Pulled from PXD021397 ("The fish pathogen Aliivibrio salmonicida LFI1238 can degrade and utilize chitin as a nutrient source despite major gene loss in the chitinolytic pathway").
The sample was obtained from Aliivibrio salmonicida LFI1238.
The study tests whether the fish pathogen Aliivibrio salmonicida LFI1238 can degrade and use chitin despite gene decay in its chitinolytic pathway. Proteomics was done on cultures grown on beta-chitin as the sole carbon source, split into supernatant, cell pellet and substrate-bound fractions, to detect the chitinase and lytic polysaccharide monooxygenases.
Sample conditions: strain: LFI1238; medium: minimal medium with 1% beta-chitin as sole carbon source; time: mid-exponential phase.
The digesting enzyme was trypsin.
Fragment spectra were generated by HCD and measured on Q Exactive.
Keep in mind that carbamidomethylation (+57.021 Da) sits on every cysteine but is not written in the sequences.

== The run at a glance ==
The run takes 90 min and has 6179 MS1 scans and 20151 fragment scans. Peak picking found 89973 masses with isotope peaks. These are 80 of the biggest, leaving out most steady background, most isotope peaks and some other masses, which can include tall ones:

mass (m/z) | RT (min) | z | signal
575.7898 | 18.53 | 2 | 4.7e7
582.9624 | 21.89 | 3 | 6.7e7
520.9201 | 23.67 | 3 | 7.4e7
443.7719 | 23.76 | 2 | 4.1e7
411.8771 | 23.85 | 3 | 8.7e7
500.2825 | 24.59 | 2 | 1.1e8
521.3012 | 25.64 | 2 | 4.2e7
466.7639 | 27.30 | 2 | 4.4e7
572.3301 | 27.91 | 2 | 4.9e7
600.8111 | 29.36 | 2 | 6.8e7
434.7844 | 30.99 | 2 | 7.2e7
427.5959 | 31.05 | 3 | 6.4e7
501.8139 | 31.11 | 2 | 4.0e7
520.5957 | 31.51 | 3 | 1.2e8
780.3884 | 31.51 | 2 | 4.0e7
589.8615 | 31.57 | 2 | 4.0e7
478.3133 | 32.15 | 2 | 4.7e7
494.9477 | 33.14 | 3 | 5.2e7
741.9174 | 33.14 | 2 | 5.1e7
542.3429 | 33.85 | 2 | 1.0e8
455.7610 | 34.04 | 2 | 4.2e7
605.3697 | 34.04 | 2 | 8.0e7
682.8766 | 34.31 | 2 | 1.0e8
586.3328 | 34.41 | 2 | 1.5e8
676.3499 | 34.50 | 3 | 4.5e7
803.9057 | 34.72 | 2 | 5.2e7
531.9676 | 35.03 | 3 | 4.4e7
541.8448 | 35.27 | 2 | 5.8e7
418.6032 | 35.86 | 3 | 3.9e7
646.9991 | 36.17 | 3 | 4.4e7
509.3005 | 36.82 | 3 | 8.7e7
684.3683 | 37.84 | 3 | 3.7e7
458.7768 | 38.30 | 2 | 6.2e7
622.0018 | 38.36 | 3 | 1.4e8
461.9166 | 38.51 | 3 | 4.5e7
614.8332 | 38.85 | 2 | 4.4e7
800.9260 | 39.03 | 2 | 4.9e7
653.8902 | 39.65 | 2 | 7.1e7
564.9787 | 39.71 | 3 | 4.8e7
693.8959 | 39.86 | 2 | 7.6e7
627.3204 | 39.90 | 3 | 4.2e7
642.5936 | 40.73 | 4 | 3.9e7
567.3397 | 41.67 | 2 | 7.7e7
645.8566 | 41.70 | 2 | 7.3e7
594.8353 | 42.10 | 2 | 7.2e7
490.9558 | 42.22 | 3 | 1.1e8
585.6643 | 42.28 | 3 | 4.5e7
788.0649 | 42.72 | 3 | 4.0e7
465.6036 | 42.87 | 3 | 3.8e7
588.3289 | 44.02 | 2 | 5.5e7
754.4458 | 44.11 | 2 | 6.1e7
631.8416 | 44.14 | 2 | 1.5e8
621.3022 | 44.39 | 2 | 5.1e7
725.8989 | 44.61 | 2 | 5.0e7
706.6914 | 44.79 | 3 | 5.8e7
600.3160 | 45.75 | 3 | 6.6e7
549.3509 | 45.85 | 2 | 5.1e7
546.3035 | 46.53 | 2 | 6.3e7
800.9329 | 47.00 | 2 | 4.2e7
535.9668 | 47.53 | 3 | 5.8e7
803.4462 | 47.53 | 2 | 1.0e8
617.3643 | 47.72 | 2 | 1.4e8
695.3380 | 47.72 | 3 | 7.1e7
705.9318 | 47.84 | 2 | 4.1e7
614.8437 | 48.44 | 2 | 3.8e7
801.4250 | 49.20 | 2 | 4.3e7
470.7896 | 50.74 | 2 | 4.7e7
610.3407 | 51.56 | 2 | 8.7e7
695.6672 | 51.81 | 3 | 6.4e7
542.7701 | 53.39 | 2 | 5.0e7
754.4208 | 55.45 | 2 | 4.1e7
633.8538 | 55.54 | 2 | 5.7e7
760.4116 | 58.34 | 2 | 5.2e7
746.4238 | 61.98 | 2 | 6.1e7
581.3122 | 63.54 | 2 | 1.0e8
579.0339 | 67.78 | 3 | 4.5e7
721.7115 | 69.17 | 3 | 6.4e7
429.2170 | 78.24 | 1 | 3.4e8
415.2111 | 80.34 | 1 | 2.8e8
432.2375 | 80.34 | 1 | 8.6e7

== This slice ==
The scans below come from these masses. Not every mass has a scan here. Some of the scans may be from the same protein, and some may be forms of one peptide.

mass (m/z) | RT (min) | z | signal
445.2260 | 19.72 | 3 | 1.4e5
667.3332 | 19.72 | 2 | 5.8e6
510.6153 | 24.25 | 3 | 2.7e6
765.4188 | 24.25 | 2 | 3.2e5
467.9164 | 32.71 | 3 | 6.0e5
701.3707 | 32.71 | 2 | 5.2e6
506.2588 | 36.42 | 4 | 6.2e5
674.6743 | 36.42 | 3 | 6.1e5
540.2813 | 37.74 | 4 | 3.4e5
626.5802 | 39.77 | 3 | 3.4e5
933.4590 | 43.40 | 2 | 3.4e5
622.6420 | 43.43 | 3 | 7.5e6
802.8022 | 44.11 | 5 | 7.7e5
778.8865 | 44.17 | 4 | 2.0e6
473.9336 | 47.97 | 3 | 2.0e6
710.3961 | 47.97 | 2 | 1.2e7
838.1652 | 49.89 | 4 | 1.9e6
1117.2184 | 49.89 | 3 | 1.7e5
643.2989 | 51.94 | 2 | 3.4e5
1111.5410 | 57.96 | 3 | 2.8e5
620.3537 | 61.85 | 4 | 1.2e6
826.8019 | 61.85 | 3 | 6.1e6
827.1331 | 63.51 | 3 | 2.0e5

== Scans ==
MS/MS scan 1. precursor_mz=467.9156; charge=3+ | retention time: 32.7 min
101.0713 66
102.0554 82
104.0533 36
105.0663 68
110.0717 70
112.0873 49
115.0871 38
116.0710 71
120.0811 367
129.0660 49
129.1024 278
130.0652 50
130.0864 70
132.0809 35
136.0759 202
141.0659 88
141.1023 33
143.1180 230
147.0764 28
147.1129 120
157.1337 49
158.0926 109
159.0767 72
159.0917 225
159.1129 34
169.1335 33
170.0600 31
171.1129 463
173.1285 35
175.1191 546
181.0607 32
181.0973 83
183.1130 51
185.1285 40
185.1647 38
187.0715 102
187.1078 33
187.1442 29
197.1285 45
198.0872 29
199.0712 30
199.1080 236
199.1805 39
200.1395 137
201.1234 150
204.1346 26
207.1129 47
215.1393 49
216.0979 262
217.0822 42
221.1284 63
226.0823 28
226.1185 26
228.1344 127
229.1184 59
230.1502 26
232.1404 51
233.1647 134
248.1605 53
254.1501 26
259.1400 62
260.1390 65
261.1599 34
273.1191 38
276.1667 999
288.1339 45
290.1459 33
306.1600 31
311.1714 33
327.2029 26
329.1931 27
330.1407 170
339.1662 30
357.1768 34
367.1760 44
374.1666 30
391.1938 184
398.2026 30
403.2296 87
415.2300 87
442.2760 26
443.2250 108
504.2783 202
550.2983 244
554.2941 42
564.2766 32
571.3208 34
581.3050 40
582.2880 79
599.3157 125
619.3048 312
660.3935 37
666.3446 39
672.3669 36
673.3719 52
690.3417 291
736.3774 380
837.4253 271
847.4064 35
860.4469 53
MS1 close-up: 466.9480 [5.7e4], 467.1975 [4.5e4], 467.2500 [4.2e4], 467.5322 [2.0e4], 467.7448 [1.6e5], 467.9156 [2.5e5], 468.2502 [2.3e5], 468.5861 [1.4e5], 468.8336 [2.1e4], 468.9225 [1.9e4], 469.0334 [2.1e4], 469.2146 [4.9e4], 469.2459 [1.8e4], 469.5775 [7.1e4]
Fragment assignments: 101.07 (imm(Q)) | 112.09 (imm(R-NH3)) | 158.09 (y1-NH3) | 175.12 (y1) | 198.09 (b2-H2O) | 199.07 (b2-NH3) | 216.10 (b2) | 259.14 (y2-NH3) | 276.17 (y2) | 327.20 (int(NIV)) | 330.14 (b3) | 357.18 (int(GIAD)) | 374.17 (y3-NH3) | 391.19 (y3) | 415.23 (a4) | 443.23 (b4) | 504.28 (y4) | 571.32 (a6) | 581.31 (b6-H2O) | 582.29 (b6-NH3) | 599.32 (b6) | 619.30 (y5) | 690.34 (y6) | 860.45 (y8)
Proposed sequence: SQNIVGIADIDTR
Estimated confidence: 99%

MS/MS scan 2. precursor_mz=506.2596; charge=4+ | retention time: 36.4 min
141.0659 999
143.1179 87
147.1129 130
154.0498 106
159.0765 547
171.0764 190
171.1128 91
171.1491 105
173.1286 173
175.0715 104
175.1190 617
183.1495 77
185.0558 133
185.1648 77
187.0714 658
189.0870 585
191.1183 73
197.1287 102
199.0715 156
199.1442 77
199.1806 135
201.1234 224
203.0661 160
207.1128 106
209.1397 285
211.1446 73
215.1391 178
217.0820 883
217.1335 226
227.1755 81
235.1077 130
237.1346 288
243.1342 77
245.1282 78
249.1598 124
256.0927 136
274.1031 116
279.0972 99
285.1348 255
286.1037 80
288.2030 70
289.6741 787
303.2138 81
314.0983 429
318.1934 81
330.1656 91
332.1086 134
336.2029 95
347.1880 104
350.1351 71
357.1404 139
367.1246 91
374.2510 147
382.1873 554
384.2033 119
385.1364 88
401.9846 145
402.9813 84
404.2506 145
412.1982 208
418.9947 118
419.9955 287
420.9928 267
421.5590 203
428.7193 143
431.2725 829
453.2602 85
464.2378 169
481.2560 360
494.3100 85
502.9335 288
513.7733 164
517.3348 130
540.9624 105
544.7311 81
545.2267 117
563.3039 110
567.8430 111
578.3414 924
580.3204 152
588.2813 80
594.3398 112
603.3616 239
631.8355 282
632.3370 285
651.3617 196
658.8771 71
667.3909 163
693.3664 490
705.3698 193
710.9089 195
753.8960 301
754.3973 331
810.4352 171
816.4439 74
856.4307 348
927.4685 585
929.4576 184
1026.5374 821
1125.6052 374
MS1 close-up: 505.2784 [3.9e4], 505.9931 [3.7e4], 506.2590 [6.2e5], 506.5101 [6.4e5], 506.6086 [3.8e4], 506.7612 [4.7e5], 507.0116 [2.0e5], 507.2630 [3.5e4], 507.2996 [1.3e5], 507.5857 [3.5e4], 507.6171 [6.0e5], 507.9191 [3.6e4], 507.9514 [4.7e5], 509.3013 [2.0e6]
Fragment assignments: 143.12 (int(VA-CO)) | 159.08 (a2) | 171.11 (int(VA)) | 171.15 (int(VV-CO)) | 175.07 (int(DS-CO)) | 175.12 (y1) | 183.15 (int(LP-CO)) | 185.06 (int(DS-H2O)) | 187.07 (b2) | 189.09 (int(SE-CO)) | 199.07 (int(SE-H2O)) | 199.14 (int(VV)) | 203.07 (int(DS)) | 207.11 (int(AY-CO)) | 209.14 (int(HV-CO)) | 211.14 (int(LP)) | 215.14 (int(EL-CO)) | 217.08 (int(SE)) | 217.13 (int(PF-CO)) | 235.11 (int(AY)) | 237.13 (int(HV)) | 243.13 (int(EL)) | 245.13 (int(PF)) | 256.09 (b3-H2O) | 274.10 (b3) | 279.10 (int(YD)) | 285.13 (int(FH)) | 289.67 (y5^2+) | 303.21 (y2) | 314.10 (int(DSE-H2O)) | 330.17 (int(SEL)) | 332.11 (int(DSE)) | 336.20 (int(HVV)) | 347.19 (y6^2+) | 350.14 (int(AYD)) | 374.25 (y3) | 382.19 (int(PFH)) | 384.20 (int(FHV)) | 385.14 (b4-H2O) | 421.56 (y11^3+) | 428.72 (y7^2+) | 431.27 (y4) | 464.24 (y8^2+) | 481.26 (int(PFHV)) | 502.93 (y13^3+) | 513.77 (y9^2+) | 563.30 (y10^2+) | 578.34 (y5) | 580.32 (int(PFHVV)) | 631.84 (y11^2+) | 632.34 (y11^2+ M+1) | 651.36 (int(PFHVVA)) | 693.37 (y6) | 705.37 (y12^2+) | 753.90 (y13^2+) | 754.40 (y13^2+ M+1) | 810.44 (y14^2+) | 856.43 (y7) | 927.47 (y8) | 1026.54 (y9) | 1125.61 (y10)
Proposed sequence: ADSELPFHVVAYDFGAKR
Estimated confidence: 99%

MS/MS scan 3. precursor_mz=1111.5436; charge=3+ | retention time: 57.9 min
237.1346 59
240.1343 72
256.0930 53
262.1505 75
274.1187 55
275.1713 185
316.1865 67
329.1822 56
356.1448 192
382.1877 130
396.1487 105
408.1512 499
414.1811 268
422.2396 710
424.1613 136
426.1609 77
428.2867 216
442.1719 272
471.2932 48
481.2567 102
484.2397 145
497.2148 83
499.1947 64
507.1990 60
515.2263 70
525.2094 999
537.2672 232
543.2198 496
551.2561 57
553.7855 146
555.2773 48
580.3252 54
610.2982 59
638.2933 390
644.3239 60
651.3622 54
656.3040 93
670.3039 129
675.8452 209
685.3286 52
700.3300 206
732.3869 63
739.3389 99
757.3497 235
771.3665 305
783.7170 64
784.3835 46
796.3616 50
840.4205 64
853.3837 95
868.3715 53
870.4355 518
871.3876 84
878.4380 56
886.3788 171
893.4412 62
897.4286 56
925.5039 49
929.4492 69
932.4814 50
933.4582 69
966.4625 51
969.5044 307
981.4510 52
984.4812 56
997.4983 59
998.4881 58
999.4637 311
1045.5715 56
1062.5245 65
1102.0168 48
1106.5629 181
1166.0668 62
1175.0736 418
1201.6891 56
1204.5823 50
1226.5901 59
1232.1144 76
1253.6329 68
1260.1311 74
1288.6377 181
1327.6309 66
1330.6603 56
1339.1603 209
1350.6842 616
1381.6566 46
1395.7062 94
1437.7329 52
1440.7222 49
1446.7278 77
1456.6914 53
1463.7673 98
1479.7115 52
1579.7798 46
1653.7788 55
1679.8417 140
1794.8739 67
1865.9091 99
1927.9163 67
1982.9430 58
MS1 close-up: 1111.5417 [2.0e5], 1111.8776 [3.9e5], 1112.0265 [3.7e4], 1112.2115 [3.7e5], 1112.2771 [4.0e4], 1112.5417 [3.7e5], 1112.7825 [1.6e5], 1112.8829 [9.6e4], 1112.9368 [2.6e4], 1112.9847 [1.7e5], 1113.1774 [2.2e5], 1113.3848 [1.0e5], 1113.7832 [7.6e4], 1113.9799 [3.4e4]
Fragment assignments: 237.13 (int(HV)) | 256.09 (b3) | 274.12 (int(SW)) | 275.17 (y3) | 316.19 (int(TLT)) | 329.18 (int(EKA)) | 356.14 (int(PEE)) | 382.19 (int(PFH)) | 422.24 (y4) | 424.16 (b4-H2O) | 442.17 (b4) | 481.26 (int(PFHV)) | 484.24 (int(PEEK)) | 515.23 (a5) | 525.21 (b5-H2O) | 537.27 (y5) | 543.22 (b5) | 553.79 (y10^2+) | 555.28 (int(PEEKA)) | 580.33 (int(PFHVV)) | 638.29 (b6-H2O) | 651.36 (int(PFHVVA)) | 656.30 (b6) | 670.30 (int(PEEKAD)) | 675.85 (y12^2+) | 700.33 (y6) | 732.39 (y13^2+) | 739.34 (b7-H2O) | 757.35 (b7) | 771.37 (y7) | 796.36 (b8-H2O) | 840.42 (y15^2+) | 853.38 (b9-H2O) | 870.44 (y8) | 871.39 (b9) | 933.46 (y17^2+) | 966.46 (b10-H2O) | 969.50 (y9) | 984.48 (b10) | 997.50 (y18^2+) | 1106.56 (y10) | 1166.07 (y21-H2O^2+) | 1175.07 (y21^2+) | 1253.63 (y11) | 1260.13 (y23^2+) | 1288.64 (y24^2+) | 1339.16 (y25^2+) | 1350.68 (y12) | 1395.71 (y26^2+) | 1463.77 (y13) | 1653.78 (b16) | 1679.84 (y15) | 1794.87 (y16) | 1865.91 (y17) | 1982.94 (b19)
Proposed sequence: [Gln->pyro-Glu]-QGSWTLTGGLPEEKADSELPFHVVAYDFGAK
Estimated confidence: 99%

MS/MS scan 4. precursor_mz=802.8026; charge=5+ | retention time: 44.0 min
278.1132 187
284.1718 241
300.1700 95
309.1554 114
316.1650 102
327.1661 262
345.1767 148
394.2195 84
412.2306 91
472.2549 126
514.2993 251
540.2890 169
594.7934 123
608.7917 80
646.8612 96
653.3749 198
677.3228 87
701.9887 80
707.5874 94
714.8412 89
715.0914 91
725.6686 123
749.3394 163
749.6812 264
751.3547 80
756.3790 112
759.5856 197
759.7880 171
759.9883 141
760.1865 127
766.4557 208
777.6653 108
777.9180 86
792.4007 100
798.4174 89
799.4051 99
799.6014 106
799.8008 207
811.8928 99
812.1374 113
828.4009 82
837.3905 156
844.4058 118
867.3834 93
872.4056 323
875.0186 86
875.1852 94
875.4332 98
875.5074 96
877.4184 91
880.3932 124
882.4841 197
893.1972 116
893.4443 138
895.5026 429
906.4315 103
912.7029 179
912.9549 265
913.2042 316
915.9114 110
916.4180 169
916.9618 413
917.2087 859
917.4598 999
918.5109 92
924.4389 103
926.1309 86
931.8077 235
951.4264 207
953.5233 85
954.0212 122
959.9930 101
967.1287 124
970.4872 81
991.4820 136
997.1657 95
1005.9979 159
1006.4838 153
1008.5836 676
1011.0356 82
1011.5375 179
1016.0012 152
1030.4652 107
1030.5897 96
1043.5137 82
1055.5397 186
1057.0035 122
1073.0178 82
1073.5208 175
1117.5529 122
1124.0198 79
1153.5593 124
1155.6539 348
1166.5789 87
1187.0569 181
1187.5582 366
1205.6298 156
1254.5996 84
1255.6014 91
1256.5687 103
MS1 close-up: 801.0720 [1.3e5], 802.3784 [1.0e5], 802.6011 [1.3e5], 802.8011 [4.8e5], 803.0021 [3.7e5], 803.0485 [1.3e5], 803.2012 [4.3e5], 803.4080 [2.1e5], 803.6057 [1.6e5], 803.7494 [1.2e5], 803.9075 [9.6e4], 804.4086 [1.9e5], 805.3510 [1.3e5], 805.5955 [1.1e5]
Fragment assignments: 284.17 (y2) | 316.17 (int(PAF)) | 327.17 (b3-H2O) | 345.18 (b3) | 394.22 (y3-H2O) | 412.23 (y3) | 472.25 (int(PLFN)) | 540.29 (y4) | 608.79 (b11^2+) | 646.86 (y10^2+) | 653.37 (y5) | 701.99 (b20^3+) | 725.67 (b21^3+) | 756.38 (int(PLFNHF)) | 766.46 (y6) | 877.42 (b8-NH3) | 882.48 (y14^2+) | 895.50 (y7) | 906.43 (b26^3+) | 931.81 (y25^3+) | 953.52 (y16^2+) | 954.02 (y16^2+ M+1) | 1008.58 (y8) | 1011.04 (y17^2+) | 1011.54 (y17^2+ M+1) | 1155.65 (y9)
Proposed sequence: TDKPAFSFQGHPEASPGPHDAAPLFNHFIELIQQHK with an M+1 precursor
Estimated confidence: 90%

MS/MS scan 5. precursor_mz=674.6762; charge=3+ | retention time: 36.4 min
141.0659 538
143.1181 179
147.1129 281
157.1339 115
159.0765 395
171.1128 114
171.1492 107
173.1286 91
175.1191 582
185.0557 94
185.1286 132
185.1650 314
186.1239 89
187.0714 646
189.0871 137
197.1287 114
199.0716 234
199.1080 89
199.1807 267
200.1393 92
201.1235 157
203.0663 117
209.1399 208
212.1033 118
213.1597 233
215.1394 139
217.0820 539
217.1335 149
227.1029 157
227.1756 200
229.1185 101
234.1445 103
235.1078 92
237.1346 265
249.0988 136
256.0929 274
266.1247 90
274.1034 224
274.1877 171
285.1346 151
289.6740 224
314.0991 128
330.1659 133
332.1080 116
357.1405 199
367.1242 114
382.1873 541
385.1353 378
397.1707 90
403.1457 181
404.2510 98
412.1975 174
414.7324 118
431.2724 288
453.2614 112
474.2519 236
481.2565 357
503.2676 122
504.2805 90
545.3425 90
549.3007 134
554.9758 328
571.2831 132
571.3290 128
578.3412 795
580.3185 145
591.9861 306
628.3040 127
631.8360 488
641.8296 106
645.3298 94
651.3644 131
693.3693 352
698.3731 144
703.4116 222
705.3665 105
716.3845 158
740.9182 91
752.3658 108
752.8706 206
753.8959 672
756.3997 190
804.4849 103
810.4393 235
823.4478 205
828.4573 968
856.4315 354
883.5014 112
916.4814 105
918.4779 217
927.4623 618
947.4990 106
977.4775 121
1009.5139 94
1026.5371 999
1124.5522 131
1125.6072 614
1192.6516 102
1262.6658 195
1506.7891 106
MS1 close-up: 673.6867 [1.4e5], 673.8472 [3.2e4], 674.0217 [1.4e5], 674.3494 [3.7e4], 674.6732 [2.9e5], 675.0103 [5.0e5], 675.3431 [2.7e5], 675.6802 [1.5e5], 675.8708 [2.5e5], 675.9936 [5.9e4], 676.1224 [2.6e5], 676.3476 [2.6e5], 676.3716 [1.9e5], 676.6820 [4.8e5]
The same neutral mass as scan 2, at another charge and at about the same time. Recurring here: scan 2's y7, y8, y9, y10, y11^2+, y12^2+, y13^2+ and y14^2+.
Fragment assignments: 143.12 (int(VA-CO)) | 159.08 (a2) | 171.11 (int(VA)) | 175.12 (y1) | 185.06 (int(DS-H2O)) | 187.07 (b2) | 189.09 (int(SE-CO)) | 199.07 (int(SE-H2O)) | 200.14 (int(AK)) | 203.07 (int(DS)) | 209.14 (int(HV-CO)) | 217.08 (int(SE)) | 235.11 (int(AY)) | 237.13 (int(HV)) | 256.09 (b3-H2O) | 274.10 (b3) | 285.13 (int(FH)) | 289.67 (y5^2+) | 314.10 (int(DSE-H2O)) | 330.17 (int(SEL)) | 332.11 (int(DSE)) | 382.19 (int(PFH)) | 385.14 (b4-H2O) | 403.15 (b4) | 431.27 (y4) | 481.26 (int(PFHV)) | 578.34 (y5) | 631.84 (y11^2+) | 651.36 (int(PFHVVA)) | 693.37 (y6) | 705.37 (y12^2+) | 753.90 (y13^2+) | 810.44 (y14^2+) | 856.43 (y7) | 918.48 (y16^2+) | 927.46 (y8) | 1009.51 (y9-NH3) | 1026.54 (y9) | 1125.61 (y10) | 1262.67 (y11) | 1506.79 (y13)
Proposed sequence: ADSELPFHVVAYDFGAKR
Estimated confidence: 99%

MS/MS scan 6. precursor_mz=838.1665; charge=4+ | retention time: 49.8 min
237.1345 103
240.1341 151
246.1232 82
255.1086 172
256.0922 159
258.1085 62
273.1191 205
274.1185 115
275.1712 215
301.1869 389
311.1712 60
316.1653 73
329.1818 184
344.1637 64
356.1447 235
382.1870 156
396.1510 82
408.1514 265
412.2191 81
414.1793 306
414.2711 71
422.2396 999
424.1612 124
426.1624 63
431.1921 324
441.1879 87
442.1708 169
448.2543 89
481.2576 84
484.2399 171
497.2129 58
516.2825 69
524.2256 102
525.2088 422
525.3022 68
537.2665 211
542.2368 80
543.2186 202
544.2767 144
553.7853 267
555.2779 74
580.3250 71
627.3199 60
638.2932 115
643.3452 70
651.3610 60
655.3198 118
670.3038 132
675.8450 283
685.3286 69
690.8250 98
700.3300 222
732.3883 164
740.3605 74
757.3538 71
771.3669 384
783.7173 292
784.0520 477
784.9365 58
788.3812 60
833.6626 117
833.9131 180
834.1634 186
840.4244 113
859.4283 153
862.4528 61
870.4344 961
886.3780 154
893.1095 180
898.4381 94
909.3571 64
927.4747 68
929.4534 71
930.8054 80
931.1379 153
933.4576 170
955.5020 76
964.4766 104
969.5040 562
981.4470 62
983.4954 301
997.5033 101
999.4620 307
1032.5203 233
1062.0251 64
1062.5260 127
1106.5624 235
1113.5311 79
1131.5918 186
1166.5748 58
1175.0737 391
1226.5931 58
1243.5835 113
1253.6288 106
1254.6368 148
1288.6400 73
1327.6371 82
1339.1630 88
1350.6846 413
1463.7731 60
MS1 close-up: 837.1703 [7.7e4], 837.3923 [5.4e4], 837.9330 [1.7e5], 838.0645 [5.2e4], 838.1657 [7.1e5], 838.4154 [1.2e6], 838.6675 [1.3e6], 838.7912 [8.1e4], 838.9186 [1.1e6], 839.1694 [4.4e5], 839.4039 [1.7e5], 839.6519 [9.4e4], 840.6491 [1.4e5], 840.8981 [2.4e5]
Against scan 3, the neutral mass is about 17.03 Da heavier. Shared peaks include scan 3's y13, y13^2+, y15^2+, y17^2+, y18^2+, y21^2+, y24^2+ and y25^2+. Shifted by that mass: that scan's b3 to 273.12.
Fragment assignments: 237.13 (int(HV)) | 246.12 (int(SW-CO)) | 255.11 (b3-H2O) | 256.09 (b3-NH3) | 273.12 (b3) | 274.12 (int(SW)) | 275.17 (y3) | 311.17 (int(EKA-H2O)) | 329.18 (int(EKA)) | 356.14 (int(PEE)) | 382.19 (int(PFH)) | 422.24 (y4) | 426.16 (int(YDF)) | 441.19 (b4-H2O) | 442.17 (b4-NH3) | 481.26 (int(PFHV)) | 484.24 (int(PEEK)) | 537.27 (y5) | 542.24 (b5-H2O) | 543.22 (b5-NH3) | 553.79 (y10^2+) | 555.28 (int(PEEKA)) | 580.33 (int(PFHVV)) | 627.32 (y11^2+) | 651.36 (int(PFHVVA)) | 655.32 (b6-H2O) | 670.30 (int(PEEKAD)) | 675.85 (y12^2+) | 700.33 (y6) | 732.39 (y13^2+) | 757.35 (b7-NH3) | 771.37 (y7) | 783.72 (y21^3+) | 784.05 (y21^3+ M+1) | 833.66 (p-H2O^4+) | 833.91 (p-NH3^4+) | 834.16 (p-NH3^4+ M+1) | 840.42 (y15^2+) | 859.43 (y24^3+) | 870.43 (y8) | 893.11 (y25^3+) | 930.81 (y26^3+) | 931.14 (y26^3+ M+1) | 933.46 (y17^2+) | 969.50 (y9) | 983.50 (b10-H2O) | 997.50 (y18^2+) | 1062.03 (y19^2+) | 1062.53 (y19^2+ M+1) | 1106.56 (y10) | 1113.53 (b21-H2O^2+) | 1175.07 (y21^2+) | 1253.63 (y11) | 1288.64 (y24^2+) | 1339.16 (y25^2+) | 1350.68 (y12) | 1463.77 (y13)
Proposed sequence: QGSWTLTGGLPEEKADSELPFHVVAYDFGAK
Estimated confidence: 99%
Probable second peptide in the scan: QGEENSTYYLSEVEGIDAIAFGHSHAVFPGK (4+, m/z 838.90): 301.19 (y3) | 448.25 (y4) | 909.36 (b8) | 1254.64 (y12)

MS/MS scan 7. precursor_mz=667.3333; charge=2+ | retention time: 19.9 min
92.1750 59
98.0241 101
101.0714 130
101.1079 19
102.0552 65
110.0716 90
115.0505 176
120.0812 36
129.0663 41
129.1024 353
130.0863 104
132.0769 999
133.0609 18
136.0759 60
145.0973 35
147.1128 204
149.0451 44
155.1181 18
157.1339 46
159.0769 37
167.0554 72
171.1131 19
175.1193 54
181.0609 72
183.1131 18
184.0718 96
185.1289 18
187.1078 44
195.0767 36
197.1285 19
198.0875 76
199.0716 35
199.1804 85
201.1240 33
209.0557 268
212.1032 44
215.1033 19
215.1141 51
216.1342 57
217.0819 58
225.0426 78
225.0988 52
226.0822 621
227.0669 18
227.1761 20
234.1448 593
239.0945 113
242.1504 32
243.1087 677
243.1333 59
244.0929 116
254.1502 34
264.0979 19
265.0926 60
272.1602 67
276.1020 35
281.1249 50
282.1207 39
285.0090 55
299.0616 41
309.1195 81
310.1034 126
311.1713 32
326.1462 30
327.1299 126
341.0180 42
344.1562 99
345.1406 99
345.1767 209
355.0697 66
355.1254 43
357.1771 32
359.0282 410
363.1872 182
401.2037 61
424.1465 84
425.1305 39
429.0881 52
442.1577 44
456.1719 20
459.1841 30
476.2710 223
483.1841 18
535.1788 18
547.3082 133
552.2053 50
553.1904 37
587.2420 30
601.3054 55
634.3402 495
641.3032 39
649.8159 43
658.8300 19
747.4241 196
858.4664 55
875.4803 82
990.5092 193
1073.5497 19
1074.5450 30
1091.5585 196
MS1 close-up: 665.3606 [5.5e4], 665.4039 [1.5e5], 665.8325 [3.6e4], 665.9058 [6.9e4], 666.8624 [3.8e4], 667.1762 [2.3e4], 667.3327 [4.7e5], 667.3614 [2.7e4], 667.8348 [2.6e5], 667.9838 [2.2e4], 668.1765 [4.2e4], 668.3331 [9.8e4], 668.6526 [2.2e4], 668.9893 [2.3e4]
Fragment assignments: 101.07 (imm(Q)) | 101.11 (imm(K)) | 102.06 (imm(E)) | 129.10 (y1-H2O) | 130.09 (y1-NH3) | 147.11 (y1) | 157.13 (int(AL-CO)) | 159.08 (int(SA)) | 183.11 (int(IS-H2O)) | 185.13 (int(AL)) | 199.07 (int(TD-H2O)) | 201.12 (int(IS)) | 215.11 (a2) | 216.13 (y2-H2O) | 217.08 (int(TD)) | 225.10 (b2-H2O) | 226.08 (b2-NH3) | 234.14 (y2) | 242.15 (int(QI)) | 243.11 (b2) | 243.13 (int(LE)) | 244.09 (int(DQ)) | 254.15 (int(ISA-H2O)) | 272.16 (int(ISA)) | 326.15 (b3-H2O) | 327.13 (b3-NH3) | 344.16 (b3) | 345.14 (int(QTD)) | 345.18 (y3-H2O) | 357.18 (int(DQI)) | 363.19 (y3) | 401.20 (int(SALE)) | 442.16 (b4-NH3) | 459.18 (b4) | 476.27 (y4) | 547.31 (y5) | 587.24 (b5) | 601.31 (y11-H2O^2+) | 634.34 (y6) | 747.42 (y7) | 875.48 (y8) | 990.51 (y9) | 1073.55 (y10-H2O) | 1091.56 (y10)
Proposed sequence: NQTDQISALESK
Estimated confidence: 99%

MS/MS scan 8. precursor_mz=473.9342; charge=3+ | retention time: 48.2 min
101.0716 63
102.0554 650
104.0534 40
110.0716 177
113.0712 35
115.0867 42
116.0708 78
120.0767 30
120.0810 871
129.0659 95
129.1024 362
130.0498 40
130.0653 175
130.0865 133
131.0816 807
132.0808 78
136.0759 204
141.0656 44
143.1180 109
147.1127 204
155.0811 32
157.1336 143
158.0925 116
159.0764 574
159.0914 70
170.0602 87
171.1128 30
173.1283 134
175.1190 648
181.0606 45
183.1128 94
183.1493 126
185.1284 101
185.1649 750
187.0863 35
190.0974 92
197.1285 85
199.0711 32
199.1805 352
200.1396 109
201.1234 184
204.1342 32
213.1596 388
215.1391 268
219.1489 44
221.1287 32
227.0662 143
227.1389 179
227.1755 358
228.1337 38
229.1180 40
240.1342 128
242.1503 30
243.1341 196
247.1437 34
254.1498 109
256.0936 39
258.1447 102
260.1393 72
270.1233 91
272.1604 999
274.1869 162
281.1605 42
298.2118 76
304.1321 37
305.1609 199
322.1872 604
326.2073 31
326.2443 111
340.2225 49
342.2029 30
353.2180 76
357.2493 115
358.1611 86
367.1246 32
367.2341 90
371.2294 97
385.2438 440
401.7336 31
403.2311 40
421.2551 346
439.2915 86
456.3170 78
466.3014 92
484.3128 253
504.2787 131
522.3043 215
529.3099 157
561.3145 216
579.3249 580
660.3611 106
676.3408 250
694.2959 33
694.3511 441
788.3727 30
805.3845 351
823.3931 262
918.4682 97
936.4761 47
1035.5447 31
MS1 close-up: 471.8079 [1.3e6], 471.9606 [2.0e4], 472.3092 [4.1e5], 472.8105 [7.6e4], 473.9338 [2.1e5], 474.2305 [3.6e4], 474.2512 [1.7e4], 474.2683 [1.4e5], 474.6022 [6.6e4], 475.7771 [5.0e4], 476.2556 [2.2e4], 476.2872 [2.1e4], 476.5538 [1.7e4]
Fragment assignments: 102.06 (imm(E)) | 120.08 (imm(F)) | 131.08 (a2) | 141.07 (b2-H2O) | 157.13 (int(AL-CO)) | 158.09 (y1-NH3) | 159.08 (b2) | 173.13 (int(TV-CO)) | 175.12 (y1) | 183.11 (int(TV-H2O)) | 185.13 (int(AL)) | 185.16 (int(LV-CO)) | 199.18 (int(LL-CO)) | 201.12 (int(TV)) | 213.16 (int(LV)) | 215.14 (int(LE-CO)) | 219.15 (int(VF-CO)) | 227.18 (int(LL)) | 240.13 (int(GTV-H2O)) | 243.13 (int(LE)) | 247.14 (int(VF)) | 254.15 (b3-H2O) | 258.14 (int(GTV)) | 272.16 (b3) | 281.16 (y5-H2O^2+) | 298.21 (int(ALL)) | 305.16 (y2-NH3) | 322.19 (y2) | 326.24 (int(LLV)) | 342.20 (int(VLE)) | 357.25 (a4) | 358.16 (int(LED)) | 367.23 (b4-H2O) | 385.24 (b4) | 421.26 (y3) | 456.32 (a5) | 466.30 (b5-H2O) | 484.31 (b5) | 522.30 (y4) | 561.31 (y5-H2O) | 579.32 (y5) | 676.34 (y6-H2O) | 694.35 (y6) | 805.38 (y7-H2O) | 823.39 (y7) | 918.47 (y8-H2O) | 936.48 (y8) | 1035.54 (y9)
Proposed sequence: SALLVLEDGTVFR
Estimated confidence: 99%

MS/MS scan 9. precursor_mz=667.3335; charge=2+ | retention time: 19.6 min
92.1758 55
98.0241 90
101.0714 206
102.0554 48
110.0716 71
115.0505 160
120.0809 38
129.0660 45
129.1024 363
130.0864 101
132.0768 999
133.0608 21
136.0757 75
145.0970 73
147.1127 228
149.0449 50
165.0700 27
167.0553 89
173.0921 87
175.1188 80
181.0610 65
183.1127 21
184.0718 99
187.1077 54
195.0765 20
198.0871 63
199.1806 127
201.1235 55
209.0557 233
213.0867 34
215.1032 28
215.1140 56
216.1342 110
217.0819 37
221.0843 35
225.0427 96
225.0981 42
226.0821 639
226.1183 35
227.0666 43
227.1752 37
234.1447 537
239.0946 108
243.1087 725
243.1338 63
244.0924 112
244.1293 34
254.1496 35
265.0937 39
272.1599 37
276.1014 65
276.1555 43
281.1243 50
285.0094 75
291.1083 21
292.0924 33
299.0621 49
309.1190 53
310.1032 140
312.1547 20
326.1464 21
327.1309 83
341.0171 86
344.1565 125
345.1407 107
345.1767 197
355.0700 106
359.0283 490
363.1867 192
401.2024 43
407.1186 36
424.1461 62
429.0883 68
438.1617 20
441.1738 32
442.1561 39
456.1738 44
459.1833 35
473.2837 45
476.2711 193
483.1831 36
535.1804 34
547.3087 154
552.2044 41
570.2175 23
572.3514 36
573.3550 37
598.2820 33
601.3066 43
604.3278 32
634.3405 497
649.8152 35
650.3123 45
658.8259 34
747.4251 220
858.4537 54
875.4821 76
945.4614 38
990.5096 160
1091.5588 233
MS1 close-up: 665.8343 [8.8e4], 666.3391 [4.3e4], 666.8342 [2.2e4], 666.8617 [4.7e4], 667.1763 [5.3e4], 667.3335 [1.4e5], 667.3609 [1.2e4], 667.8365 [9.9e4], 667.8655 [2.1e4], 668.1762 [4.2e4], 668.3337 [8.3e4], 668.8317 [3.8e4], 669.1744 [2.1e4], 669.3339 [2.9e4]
Same precursor as scan 7 and at about the same time. Shared peaks include scan 7's y3, y4, y5, y6, y7, y8, y9 and y10.
Fragment assignments: 101.07 (imm(Q)) | 102.06 (imm(E)) | 129.10 (y1-H2O) | 130.09 (y1-NH3) | 147.11 (y1) | 183.11 (int(IS-H2O)) | 201.12 (int(IS)) | 215.11 (a2) | 216.13 (y2-H2O) | 217.08 (int(TD)) | 225.10 (b2-H2O) | 226.08 (b2-NH3) | 234.14 (y2) | 243.11 (b2) | 243.13 (int(LE)) | 244.09 (int(DQ)) | 254.15 (int(ISA-H2O)) | 272.16 (int(ISA)) | 326.15 (b3-H2O) | 327.13 (b3-NH3) | 344.16 (b3) | 345.14 (int(QTD)) | 345.18 (y3-H2O) | 363.19 (y3) | 401.20 (int(SALE)) | 441.17 (b4-H2O) | 442.16 (b4-NH3) | 459.18 (b4) | 476.27 (y4) | 547.31 (y5) | 570.22 (b5-NH3) | 601.31 (y11-H2O^2+) | 634.34 (y6) | 658.83 (p-NH3^2+) | 747.43 (y7) | 858.45 (y8-NH3) | 875.48 (y8) | 990.51 (y9) | 1091.56 (y10)
Proposed sequence: NQTDQISALESK
Estimated confidence: 99%

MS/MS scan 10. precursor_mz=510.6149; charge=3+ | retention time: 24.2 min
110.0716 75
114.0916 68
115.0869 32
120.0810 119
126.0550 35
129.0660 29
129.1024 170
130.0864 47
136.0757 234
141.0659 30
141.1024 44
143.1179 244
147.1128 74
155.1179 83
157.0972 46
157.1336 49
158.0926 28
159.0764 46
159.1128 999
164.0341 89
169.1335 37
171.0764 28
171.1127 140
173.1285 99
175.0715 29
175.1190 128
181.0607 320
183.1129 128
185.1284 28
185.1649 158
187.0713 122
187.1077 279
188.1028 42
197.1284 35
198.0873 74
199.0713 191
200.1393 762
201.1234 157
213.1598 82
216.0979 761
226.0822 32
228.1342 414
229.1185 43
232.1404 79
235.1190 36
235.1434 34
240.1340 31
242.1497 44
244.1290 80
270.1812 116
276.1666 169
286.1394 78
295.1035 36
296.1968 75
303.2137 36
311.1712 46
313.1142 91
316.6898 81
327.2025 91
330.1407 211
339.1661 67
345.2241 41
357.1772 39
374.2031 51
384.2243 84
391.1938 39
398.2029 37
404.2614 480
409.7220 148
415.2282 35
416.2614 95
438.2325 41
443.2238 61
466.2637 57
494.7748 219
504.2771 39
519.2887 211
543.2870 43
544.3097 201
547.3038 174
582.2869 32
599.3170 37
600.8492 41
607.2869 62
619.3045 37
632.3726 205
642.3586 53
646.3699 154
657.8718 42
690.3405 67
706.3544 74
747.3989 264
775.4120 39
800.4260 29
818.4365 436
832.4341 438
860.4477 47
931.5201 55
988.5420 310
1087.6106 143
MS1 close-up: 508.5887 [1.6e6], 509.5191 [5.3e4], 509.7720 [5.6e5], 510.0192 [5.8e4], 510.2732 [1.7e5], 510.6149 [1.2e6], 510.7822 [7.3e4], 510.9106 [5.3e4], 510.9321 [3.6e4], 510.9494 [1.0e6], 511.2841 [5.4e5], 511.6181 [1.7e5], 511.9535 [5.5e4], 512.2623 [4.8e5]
Against scan 1, this peptide measures about 128.10 Da heavier. Shared peaks include scan 1's b2, b3, b4 and b6. Shifted by that mass: scan 1's y1 to 303.21 (y2 here), y2 to 404.26 (y3 here), y3 to 519.29 (y4 here), y4 to 632.37 (y5 here), y5 to 747.40 (y6 here).
Fragment assignments: 129.10 (y1-H2O) | 130.09 (y1-NH3) | 147.11 (y1) | 188.10 (a2) | 198.09 (b2-H2O) | 199.07 (b2-NH3) | 216.10 (b2) | 242.15 (int(GIA)) | 270.18 (int(IVG)) | 303.21 (y2) | 313.11 (b3-NH3) | 316.69 (y5^2+) | 327.20 (int(NIV)) | 330.14 (b3) | 357.18 (int(GIAD)) | 374.20 (y6^2+) | 384.22 (int(NIVG)) | 404.26 (y3) | 409.72 (y7^2+) | 415.23 (a4) | 443.22 (b4) | 466.26 (y8^2+) | 494.77 (y9^2+) | 519.29 (y4) | 544.31 (y10^2+) | 582.29 (b6-NH3) | 599.32 (b6) | 600.85 (y11^2+) | 632.37 (y5) | 657.87 (y12^2+) | 747.40 (y6) | 800.43 (y7-H2O) | 818.44 (y7) | 931.52 (y8) | 988.54 (y9) | 1087.61 (y10)
Proposed sequence: SQNIVGIADIDTRK
Estimated confidence: 99%

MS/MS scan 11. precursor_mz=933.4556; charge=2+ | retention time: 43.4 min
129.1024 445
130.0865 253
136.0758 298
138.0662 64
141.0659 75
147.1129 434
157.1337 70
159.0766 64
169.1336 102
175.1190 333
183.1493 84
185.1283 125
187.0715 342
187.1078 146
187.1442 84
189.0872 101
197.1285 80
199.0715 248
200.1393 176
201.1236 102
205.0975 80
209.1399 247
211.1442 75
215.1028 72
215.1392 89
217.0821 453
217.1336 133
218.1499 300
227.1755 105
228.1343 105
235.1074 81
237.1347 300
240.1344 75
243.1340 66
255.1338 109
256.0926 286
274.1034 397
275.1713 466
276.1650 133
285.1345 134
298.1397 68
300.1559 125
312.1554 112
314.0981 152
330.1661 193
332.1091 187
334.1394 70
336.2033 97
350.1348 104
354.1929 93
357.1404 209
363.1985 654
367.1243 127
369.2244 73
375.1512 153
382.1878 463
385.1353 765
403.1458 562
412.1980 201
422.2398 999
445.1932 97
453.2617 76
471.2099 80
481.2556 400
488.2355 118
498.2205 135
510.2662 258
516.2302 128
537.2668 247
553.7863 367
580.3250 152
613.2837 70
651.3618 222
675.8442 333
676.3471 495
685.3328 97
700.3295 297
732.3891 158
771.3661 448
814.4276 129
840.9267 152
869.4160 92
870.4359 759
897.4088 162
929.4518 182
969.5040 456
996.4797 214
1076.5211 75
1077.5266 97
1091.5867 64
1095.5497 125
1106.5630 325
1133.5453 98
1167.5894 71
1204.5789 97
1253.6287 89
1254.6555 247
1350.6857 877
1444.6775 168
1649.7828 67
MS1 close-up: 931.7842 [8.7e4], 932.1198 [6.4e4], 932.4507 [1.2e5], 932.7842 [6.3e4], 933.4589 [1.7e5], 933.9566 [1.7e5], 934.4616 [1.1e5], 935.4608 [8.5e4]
Compared with scan 5, this peptide measures about 156.11 Da lighter. Shared peaks include scan 5's b2, b3 and b4. Shifted by that mass: that scan's y5 to 422.24 (y4 here), y6 to 537.27 (y5 here), y7 to 700.33 (y6 here), y8 to 771.37 (y7 here), y9 to 870.44 (y8 here).
Fragment assignments: 129.10 (y1-H2O) | 130.09 (y1-NH3) | 136.08 (imm(Y)) | 147.11 (y1) | 159.08 (a2) | 183.15 (int(LP-CO)) | 187.07 (b2) | 189.09 (int(SE-CO)) | 199.07 (int(SE-H2O)) | 200.14 (y2-H2O) | 201.12 (y2-NH3) | 205.10 (int(FG)) | 209.14 (int(HV-CO)) | 211.14 (int(LP)) | 215.14 (int(EL-CO)) | 217.08 (int(SE)) | 218.15 (y2) | 235.11 (int(AY)) | 237.13 (int(HV)) | 243.13 (int(EL)) | 256.09 (b3-H2O) | 274.10 (b3) | 275.17 (y3) | 285.13 (int(FH)) | 312.16 (int(SEL-H2O)) | 314.10 (int(DSE-H2O)) | 330.17 (int(SEL)) | 332.11 (int(DSE)) | 336.20 (int(HVV)) | 350.13 (int(AYD)) | 375.15 (a4) | 382.19 (int(PFH)) | 385.14 (b4-H2O) | 403.15 (b4) | 422.24 (y4) | 445.19 (int(DSEL)) | 481.26 (int(PFHV)) | 488.24 (a5) | 498.22 (b5-H2O) | 516.23 (b5) | 537.27 (y5) | 553.79 (y10^2+) | 580.33 (int(PFHVV)) | 613.28 (b6) | 651.36 (int(PFHVVA)) | 675.84 (y12^2+) | 676.35 (y12^2+ M+1) | 700.33 (y6) | 732.39 (y13^2+) | 771.37 (y7) | 869.42 (a8) | 870.44 (y8) | 897.41 (b8) | 969.50 (y9) | 996.48 (b9) | 1077.53 (b10-H2O) | 1095.55 (b10) | 1106.56 (y10) | 1253.63 (y11) | 1350.69 (y12) | 1444.68 (b13)
Proposed sequence: ADSELPFHVVAYDFGAK
Estimated confidence: 99%

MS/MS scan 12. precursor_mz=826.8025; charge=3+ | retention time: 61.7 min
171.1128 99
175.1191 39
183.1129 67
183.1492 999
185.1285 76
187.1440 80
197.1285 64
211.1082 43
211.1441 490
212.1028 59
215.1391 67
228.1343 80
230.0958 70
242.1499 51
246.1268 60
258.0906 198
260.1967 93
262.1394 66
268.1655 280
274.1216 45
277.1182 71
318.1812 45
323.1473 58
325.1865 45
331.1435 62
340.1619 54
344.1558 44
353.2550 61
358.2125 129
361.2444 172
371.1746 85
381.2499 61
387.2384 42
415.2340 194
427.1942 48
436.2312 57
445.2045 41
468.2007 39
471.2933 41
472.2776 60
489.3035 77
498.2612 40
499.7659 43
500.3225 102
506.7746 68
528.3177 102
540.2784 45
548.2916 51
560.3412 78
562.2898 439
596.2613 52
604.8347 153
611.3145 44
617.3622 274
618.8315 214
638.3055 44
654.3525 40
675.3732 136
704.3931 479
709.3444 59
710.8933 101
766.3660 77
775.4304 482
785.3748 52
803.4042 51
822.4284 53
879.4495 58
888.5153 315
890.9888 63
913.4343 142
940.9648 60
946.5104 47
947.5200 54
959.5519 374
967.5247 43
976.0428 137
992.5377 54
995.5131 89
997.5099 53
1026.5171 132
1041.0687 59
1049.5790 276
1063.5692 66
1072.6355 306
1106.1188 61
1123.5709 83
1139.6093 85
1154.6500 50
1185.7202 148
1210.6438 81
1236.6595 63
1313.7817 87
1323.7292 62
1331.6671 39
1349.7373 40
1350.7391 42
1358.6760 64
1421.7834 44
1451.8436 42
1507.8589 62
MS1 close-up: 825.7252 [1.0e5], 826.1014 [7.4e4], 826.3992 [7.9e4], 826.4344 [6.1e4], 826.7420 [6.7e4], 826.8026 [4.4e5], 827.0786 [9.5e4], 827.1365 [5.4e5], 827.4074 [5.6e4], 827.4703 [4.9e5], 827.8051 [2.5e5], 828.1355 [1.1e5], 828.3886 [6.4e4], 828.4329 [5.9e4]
Fragment assignments: 171.11 (b2) | 260.20 (y2) | 268.17 (b3) | 318.18 (int(IFG)) | 323.15 (int(GHQ)) | 331.14 (int(GIC)) | 344.16 (int(SGAQ)) | 353.26 (a4) | 358.21 (int(PIF)) | 361.24 (y3) | 381.25 (b4) | 415.23 (int(PIFG)) | 436.23 (int(LGHQ)) | 468.20 (int(CLGH)) | 471.29 (y4-H2O) | 472.28 (y4-NH3) | 489.30 (y4) | 500.32 (a5) | 528.32 (b5) | 560.34 (y5) | 617.36 (y6) | 704.39 (y7) | 775.43 (y8) | 888.52 (y9) | 890.99 (y17^2+) | 959.55 (y10) | 967.52 (y19-NH3^2+) | 976.04 (y19^2+) | 1041.07 (y20-NH3^2+) | 1049.58 (y20^2+) | 1072.64 (y11) | 1106.12 (y21^2+) | 1154.65 (y22^2+) | 1185.72 (y12) | 1313.78 (y13) | 1507.86 (y15)
Proposed sequence: GLPIFGICLGHQILALASGAQTIK
Estimated confidence: 99%

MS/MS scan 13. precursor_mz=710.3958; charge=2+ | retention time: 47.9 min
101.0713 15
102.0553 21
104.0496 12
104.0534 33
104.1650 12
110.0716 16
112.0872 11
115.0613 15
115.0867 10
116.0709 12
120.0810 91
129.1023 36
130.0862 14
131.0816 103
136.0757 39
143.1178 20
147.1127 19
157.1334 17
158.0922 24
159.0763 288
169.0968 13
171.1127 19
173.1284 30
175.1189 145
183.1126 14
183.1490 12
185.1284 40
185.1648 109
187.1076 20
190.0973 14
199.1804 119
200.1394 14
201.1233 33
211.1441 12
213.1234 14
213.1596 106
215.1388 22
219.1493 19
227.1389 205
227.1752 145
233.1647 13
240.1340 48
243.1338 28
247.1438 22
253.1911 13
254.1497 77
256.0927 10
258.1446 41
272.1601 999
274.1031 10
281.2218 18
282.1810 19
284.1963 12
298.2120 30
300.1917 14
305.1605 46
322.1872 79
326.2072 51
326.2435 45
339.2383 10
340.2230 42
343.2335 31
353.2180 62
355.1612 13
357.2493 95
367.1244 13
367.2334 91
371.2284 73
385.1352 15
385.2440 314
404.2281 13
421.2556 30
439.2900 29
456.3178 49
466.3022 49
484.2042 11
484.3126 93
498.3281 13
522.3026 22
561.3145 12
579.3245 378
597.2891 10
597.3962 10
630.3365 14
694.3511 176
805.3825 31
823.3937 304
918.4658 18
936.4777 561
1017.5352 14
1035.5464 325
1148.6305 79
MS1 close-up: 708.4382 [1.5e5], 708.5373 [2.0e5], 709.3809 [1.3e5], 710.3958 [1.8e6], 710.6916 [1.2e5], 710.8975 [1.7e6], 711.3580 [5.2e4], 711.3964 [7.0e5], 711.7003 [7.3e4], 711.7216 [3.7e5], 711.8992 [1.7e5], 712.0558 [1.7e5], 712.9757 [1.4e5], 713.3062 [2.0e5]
The same neutral mass as scan 8, in a different charge state and at about the same time. Recurring here: that scan's y2, y3, y4, y5, y6, y7, y8 and y9.
Fragment assignments: 102.06 (imm(E)) | 112.09 (imm(R-NH3)) | 120.08 (imm(F)) | 131.08 (a2) | 157.13 (int(AL-CO)) | 158.09 (y1-NH3) | 159.08 (b2) | 173.13 (int(TV-CO)) | 175.12 (y1) | 183.11 (int(TV-H2O)) | 185.13 (int(AL)) | 185.16 (int(LV-CO)) | 199.18 (int(LL-CO)) | 201.12 (int(TV)) | 213.16 (int(LV)) | 215.14 (int(LE-CO)) | 219.15 (int(VF-CO)) | 227.18 (int(LL)) | 240.13 (int(GTV-H2O)) | 243.13 (int(LE)) | 247.14 (int(VF)) | 254.15 (b3-H2O) | 256.09 (int(DGT-H2O)) | 258.14 (int(GTV)) | 272.16 (b3) | 274.10 (int(DGT)) | 298.21 (int(ALL)) | 305.16 (y2-NH3) | 322.19 (y2) | 326.24 (int(LLV)) | 357.25 (a4) | 367.23 (b4-H2O) | 385.24 (b4) | 404.23 (y3-NH3) | 421.26 (y3) | 456.32 (a5) | 466.30 (b5-H2O) | 484.31 (b5) | 522.30 (y4) | 561.31 (y5-H2O) | 579.32 (y5) | 597.40 (b6) | 694.35 (y6) | 805.38 (y7-H2O) | 823.39 (y7) | 918.47 (y8-H2O) | 936.48 (y8) | 1017.54 (y9-H2O) | 1035.55 (y9) | 1148.63 (y10)
Proposed sequence: SALLVLEDGTVFR
Estimated confidence: 99%

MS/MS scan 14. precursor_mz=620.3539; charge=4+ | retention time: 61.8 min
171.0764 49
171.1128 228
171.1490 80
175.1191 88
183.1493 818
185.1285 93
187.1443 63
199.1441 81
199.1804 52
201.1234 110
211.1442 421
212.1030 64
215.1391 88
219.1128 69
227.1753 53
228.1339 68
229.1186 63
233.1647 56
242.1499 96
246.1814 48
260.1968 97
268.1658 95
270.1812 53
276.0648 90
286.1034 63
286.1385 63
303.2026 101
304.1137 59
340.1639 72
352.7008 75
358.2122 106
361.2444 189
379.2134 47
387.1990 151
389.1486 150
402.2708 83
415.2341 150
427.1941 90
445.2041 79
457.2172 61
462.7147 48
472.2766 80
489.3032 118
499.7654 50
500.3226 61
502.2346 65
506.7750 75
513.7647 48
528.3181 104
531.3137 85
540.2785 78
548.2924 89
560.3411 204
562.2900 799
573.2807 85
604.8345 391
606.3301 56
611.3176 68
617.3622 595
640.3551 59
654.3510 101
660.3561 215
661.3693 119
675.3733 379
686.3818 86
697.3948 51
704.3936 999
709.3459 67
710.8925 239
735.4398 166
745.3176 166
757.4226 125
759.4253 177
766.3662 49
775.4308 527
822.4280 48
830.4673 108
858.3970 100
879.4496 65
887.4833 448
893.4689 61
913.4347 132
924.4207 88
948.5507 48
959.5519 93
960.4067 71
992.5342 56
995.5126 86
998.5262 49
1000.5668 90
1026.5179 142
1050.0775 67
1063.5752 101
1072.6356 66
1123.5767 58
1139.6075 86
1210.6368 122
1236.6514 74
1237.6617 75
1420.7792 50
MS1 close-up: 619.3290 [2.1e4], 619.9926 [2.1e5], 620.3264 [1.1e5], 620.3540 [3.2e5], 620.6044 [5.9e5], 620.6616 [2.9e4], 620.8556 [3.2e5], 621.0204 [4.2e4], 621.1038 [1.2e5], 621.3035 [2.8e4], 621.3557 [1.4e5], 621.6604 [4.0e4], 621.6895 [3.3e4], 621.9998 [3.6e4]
Same neutral mass as scan 12, in a different charge state and at about the same time. Shared peaks include scan 12's y3, y4, y5, y6, y7, y8, y10 and y11.
Fragment assignments: 171.11 (b2) | 260.20 (y2) | 268.17 (b3) | 352.70 (y7^2+) | 358.21 (int(PIF)) | 361.24 (y3) | 379.21 (y8-H2O^2+) | 415.23 (int(PIFG)) | 472.28 (y4-NH3) | 489.30 (y4) | 500.32 (a5) | 528.32 (b5) | 560.34 (y5) | 617.36 (y6) | 686.38 (y7-H2O) | 704.39 (y7) | 757.42 (y8-H2O) | 775.43 (y8) | 959.55 (y10) | 1072.64 (y11)
Proposed sequence: GLPIFGICLGHQILALASGAQTIK
Estimated confidence: 99%
Probable second peptide in the scan: CDLIADGIIGAVEEVGVK (3+, m/z 619.99): 246.18 (y2) | 276.06 (b2) | 303.20 (y3) | 389.15 (b3) | 402.27 (y4) | 502.23 (b4) | 531.31 (y5) | 660.36 (y6) | 745.32 (b7) | 759.43 (y7) | 830.47 (y8) | 858.40 (b8) | 887.48 (y9) | 1000.57 (y10)

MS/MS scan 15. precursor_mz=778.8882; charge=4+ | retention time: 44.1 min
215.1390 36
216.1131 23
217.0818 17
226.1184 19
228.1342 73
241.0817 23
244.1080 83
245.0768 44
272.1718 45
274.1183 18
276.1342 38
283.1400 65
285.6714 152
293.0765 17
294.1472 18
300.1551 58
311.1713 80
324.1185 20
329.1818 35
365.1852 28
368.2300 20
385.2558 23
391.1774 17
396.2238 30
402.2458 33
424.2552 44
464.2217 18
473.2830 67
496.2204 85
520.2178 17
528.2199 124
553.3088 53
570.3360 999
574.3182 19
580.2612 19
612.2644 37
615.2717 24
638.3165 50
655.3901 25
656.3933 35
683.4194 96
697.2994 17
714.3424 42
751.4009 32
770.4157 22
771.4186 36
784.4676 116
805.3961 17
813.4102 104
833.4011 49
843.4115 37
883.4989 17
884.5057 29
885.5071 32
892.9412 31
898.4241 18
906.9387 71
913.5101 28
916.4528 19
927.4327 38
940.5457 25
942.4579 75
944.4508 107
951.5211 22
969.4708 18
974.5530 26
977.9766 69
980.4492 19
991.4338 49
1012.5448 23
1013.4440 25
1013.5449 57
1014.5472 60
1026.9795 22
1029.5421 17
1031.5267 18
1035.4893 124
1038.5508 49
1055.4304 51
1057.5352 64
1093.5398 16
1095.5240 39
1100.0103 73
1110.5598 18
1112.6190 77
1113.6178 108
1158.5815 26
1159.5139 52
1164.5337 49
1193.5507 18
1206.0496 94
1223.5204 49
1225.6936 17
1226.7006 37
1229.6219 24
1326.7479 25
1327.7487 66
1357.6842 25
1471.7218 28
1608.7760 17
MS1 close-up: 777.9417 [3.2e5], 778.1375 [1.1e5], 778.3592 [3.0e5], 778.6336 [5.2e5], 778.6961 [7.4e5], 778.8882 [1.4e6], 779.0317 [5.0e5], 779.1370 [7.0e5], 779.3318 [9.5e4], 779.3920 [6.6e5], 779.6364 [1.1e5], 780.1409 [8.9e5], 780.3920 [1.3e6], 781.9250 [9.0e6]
Fragment assignments: 215.14 (int(IT)) | 217.08 (int(DE-CO)) | 228.13 (int(NL)) | 245.08 (int(DE)) | 276.13 (int(GFA)) | 283.14 (int(PAN)) | 285.67 (y5^2+) | 396.22 (int(LPAN)) | 402.25 (y3) | 473.28 (y4) | 553.31 (y5-NH3) | 570.34 (y5) | 615.27 (b5) | 683.42 (y6) | 714.34 (b6) | 784.47 (y7) | 813.41 (b7) | 833.40 (b15^2+) | 898.42 (b16-NH3^2+) | 906.94 (b16^2+) | 913.51 (y8) | 916.45 (a8) | 927.43 (b8-NH3) | 942.46 (b17^2+) | 944.45 (b8) | 969.47 (b18-NH3^2+) | 977.98 (b18^2+) | 1026.98 (b19-NH3^2+) | 1029.54 (a9) | 1035.49 (b19^2+) | 1057.54 (b9) | 1100.01 (b20^2+) | 1158.58 (b10) | 1164.53 (b21^2+) | 1206.05 (b22-H2O^2+) | 1229.62 (b11) | 1357.68 (b12) | 1471.72 (b13) | 1608.78 (b14)
Proposed sequence: DLDRDVVMITAQNHGFAADEETLPANLR with an M+1 precursor
Estimated confidence: 99%

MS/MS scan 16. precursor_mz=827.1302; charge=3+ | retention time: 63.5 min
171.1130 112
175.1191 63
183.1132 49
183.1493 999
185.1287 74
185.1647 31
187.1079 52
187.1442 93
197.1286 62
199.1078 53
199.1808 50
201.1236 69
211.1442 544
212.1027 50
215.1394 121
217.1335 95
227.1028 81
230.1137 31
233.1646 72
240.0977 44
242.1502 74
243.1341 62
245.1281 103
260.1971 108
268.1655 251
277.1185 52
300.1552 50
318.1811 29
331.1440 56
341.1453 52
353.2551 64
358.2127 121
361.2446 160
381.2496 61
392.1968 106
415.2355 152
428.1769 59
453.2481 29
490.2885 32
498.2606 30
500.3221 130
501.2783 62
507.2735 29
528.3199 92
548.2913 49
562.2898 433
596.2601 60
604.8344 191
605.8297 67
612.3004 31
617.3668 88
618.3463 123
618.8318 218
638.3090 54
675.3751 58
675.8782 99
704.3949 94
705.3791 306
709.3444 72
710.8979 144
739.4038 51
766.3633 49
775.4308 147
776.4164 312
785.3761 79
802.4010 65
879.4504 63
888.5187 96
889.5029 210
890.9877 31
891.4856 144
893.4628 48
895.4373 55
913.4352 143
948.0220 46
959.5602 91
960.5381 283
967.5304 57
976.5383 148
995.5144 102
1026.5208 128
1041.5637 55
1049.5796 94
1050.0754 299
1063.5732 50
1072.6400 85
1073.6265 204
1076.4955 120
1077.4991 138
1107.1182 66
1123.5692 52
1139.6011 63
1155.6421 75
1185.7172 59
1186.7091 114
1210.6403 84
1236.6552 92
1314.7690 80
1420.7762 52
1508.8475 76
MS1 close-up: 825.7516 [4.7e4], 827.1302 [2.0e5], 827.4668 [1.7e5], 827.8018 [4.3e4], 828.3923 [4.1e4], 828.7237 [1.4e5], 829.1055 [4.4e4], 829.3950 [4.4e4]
Relative to scan 14, the neutral mass is about 0.98 Da heavier. The peaks in common include scan 14's b2, b3, b5, y2 and y3. Moved by the same mass: scan 14's y4 to 490.29, y6 to 618.35, y7 to 705.38, y8 to 776.42, y10 to 960.54.
Fragment assignments: 171.11 (b2) | 260.20 (y2) | 268.17 (b3) | 318.18 (int(IFG)) | 331.14 (int(GIC)) | 353.26 (a4) | 358.21 (int(PIF)) | 361.24 (y3) | 381.25 (b4) | 415.24 (int(PIFG)) | 490.29 (y4) | 500.32 (a5) | 528.32 (b5) | 618.35 (y6) | 705.38 (y7) | 776.42 (y8) | 889.50 (y9) | 891.49 (y17^2+) | 948.02 (y18^2+) | 960.54 (y10) | 967.53 (y19-H2O^2+) | 976.54 (y19^2+) | 1041.56 (y20-NH3^2+) | 1050.08 (y20^2+) | 1073.63 (y11) | 1186.71 (y12) | 1314.77 (y13) | 1508.85 (y15)
Proposed sequence: GLPIFGICLGHQILALASGAQ[Deamidated]TIK
Estimated confidence: 98%

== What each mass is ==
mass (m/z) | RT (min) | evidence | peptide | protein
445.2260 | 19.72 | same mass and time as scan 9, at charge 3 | NQTDQISALESK | Cell wall lytic enzyme (B6EMC4)
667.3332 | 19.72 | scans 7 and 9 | NQTDQISALESK | Cell wall lytic enzyme (B6EMC4)
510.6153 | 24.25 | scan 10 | SQNIVGIADIDTRK | carA
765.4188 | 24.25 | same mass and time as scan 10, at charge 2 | SQNIVGIADIDTRK | carA
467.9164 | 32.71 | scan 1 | SQNIVGIADIDTR | carA
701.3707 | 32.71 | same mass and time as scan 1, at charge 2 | SQNIVGIADIDTR | carA
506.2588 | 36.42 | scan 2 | ADSELPFHVVAYDFGAKR | carA
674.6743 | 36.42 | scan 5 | ADSELPFHVVAYDFGAKR | carA
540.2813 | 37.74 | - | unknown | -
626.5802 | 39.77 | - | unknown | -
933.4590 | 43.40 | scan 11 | ADSELPFHVVAYDFGAK | carA
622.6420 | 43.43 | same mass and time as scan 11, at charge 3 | ADSELPFHVVAYDFGAK | carA
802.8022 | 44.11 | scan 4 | TDKPAFSFQGHPEASPGPHDAAPLFNHFIELIQQHK with an M+1 precursor | carA
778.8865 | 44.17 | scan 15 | DLDRDVVMITAQNHGFAADEETLPANLR with an M+1 precursor | carA
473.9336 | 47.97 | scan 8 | SALLVLEDGTVFR | carA
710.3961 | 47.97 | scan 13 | SALLVLEDGTVFR | carA
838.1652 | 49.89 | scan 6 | QGSWTLTGGLPEEKADSELPFHVVAYDFGAK | carA
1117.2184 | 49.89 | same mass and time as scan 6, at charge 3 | QGSWTLTGGLPEEKADSELPFHVVAYDFGAK | carA
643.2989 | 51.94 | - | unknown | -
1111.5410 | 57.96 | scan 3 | [Gln->pyro-Glu]-QGSWTLTGGLPEEKADSELPFHVVAYDFGAK | carA
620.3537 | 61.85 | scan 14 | GLPIFGICLGHQILALASGAQTIK | carA
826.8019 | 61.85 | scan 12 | GLPIFGICLGHQILALASGAQTIK | carA
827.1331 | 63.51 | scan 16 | GLPIFGICLGHQILALASGAQ[Deamidated]TIK | carA

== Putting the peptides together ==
- Scans 1, 2, 3, 4, 5, 6, 8, 10, 11, 12, 13, 14, 15 and 16: 9 peptides of Carbamoyl phosphate synthase small chain (carA, B6ENC9). These scans cover residues 4-16, 104-117, 177-208, 267-290, 304-331 and 348-383 of its 384 residues.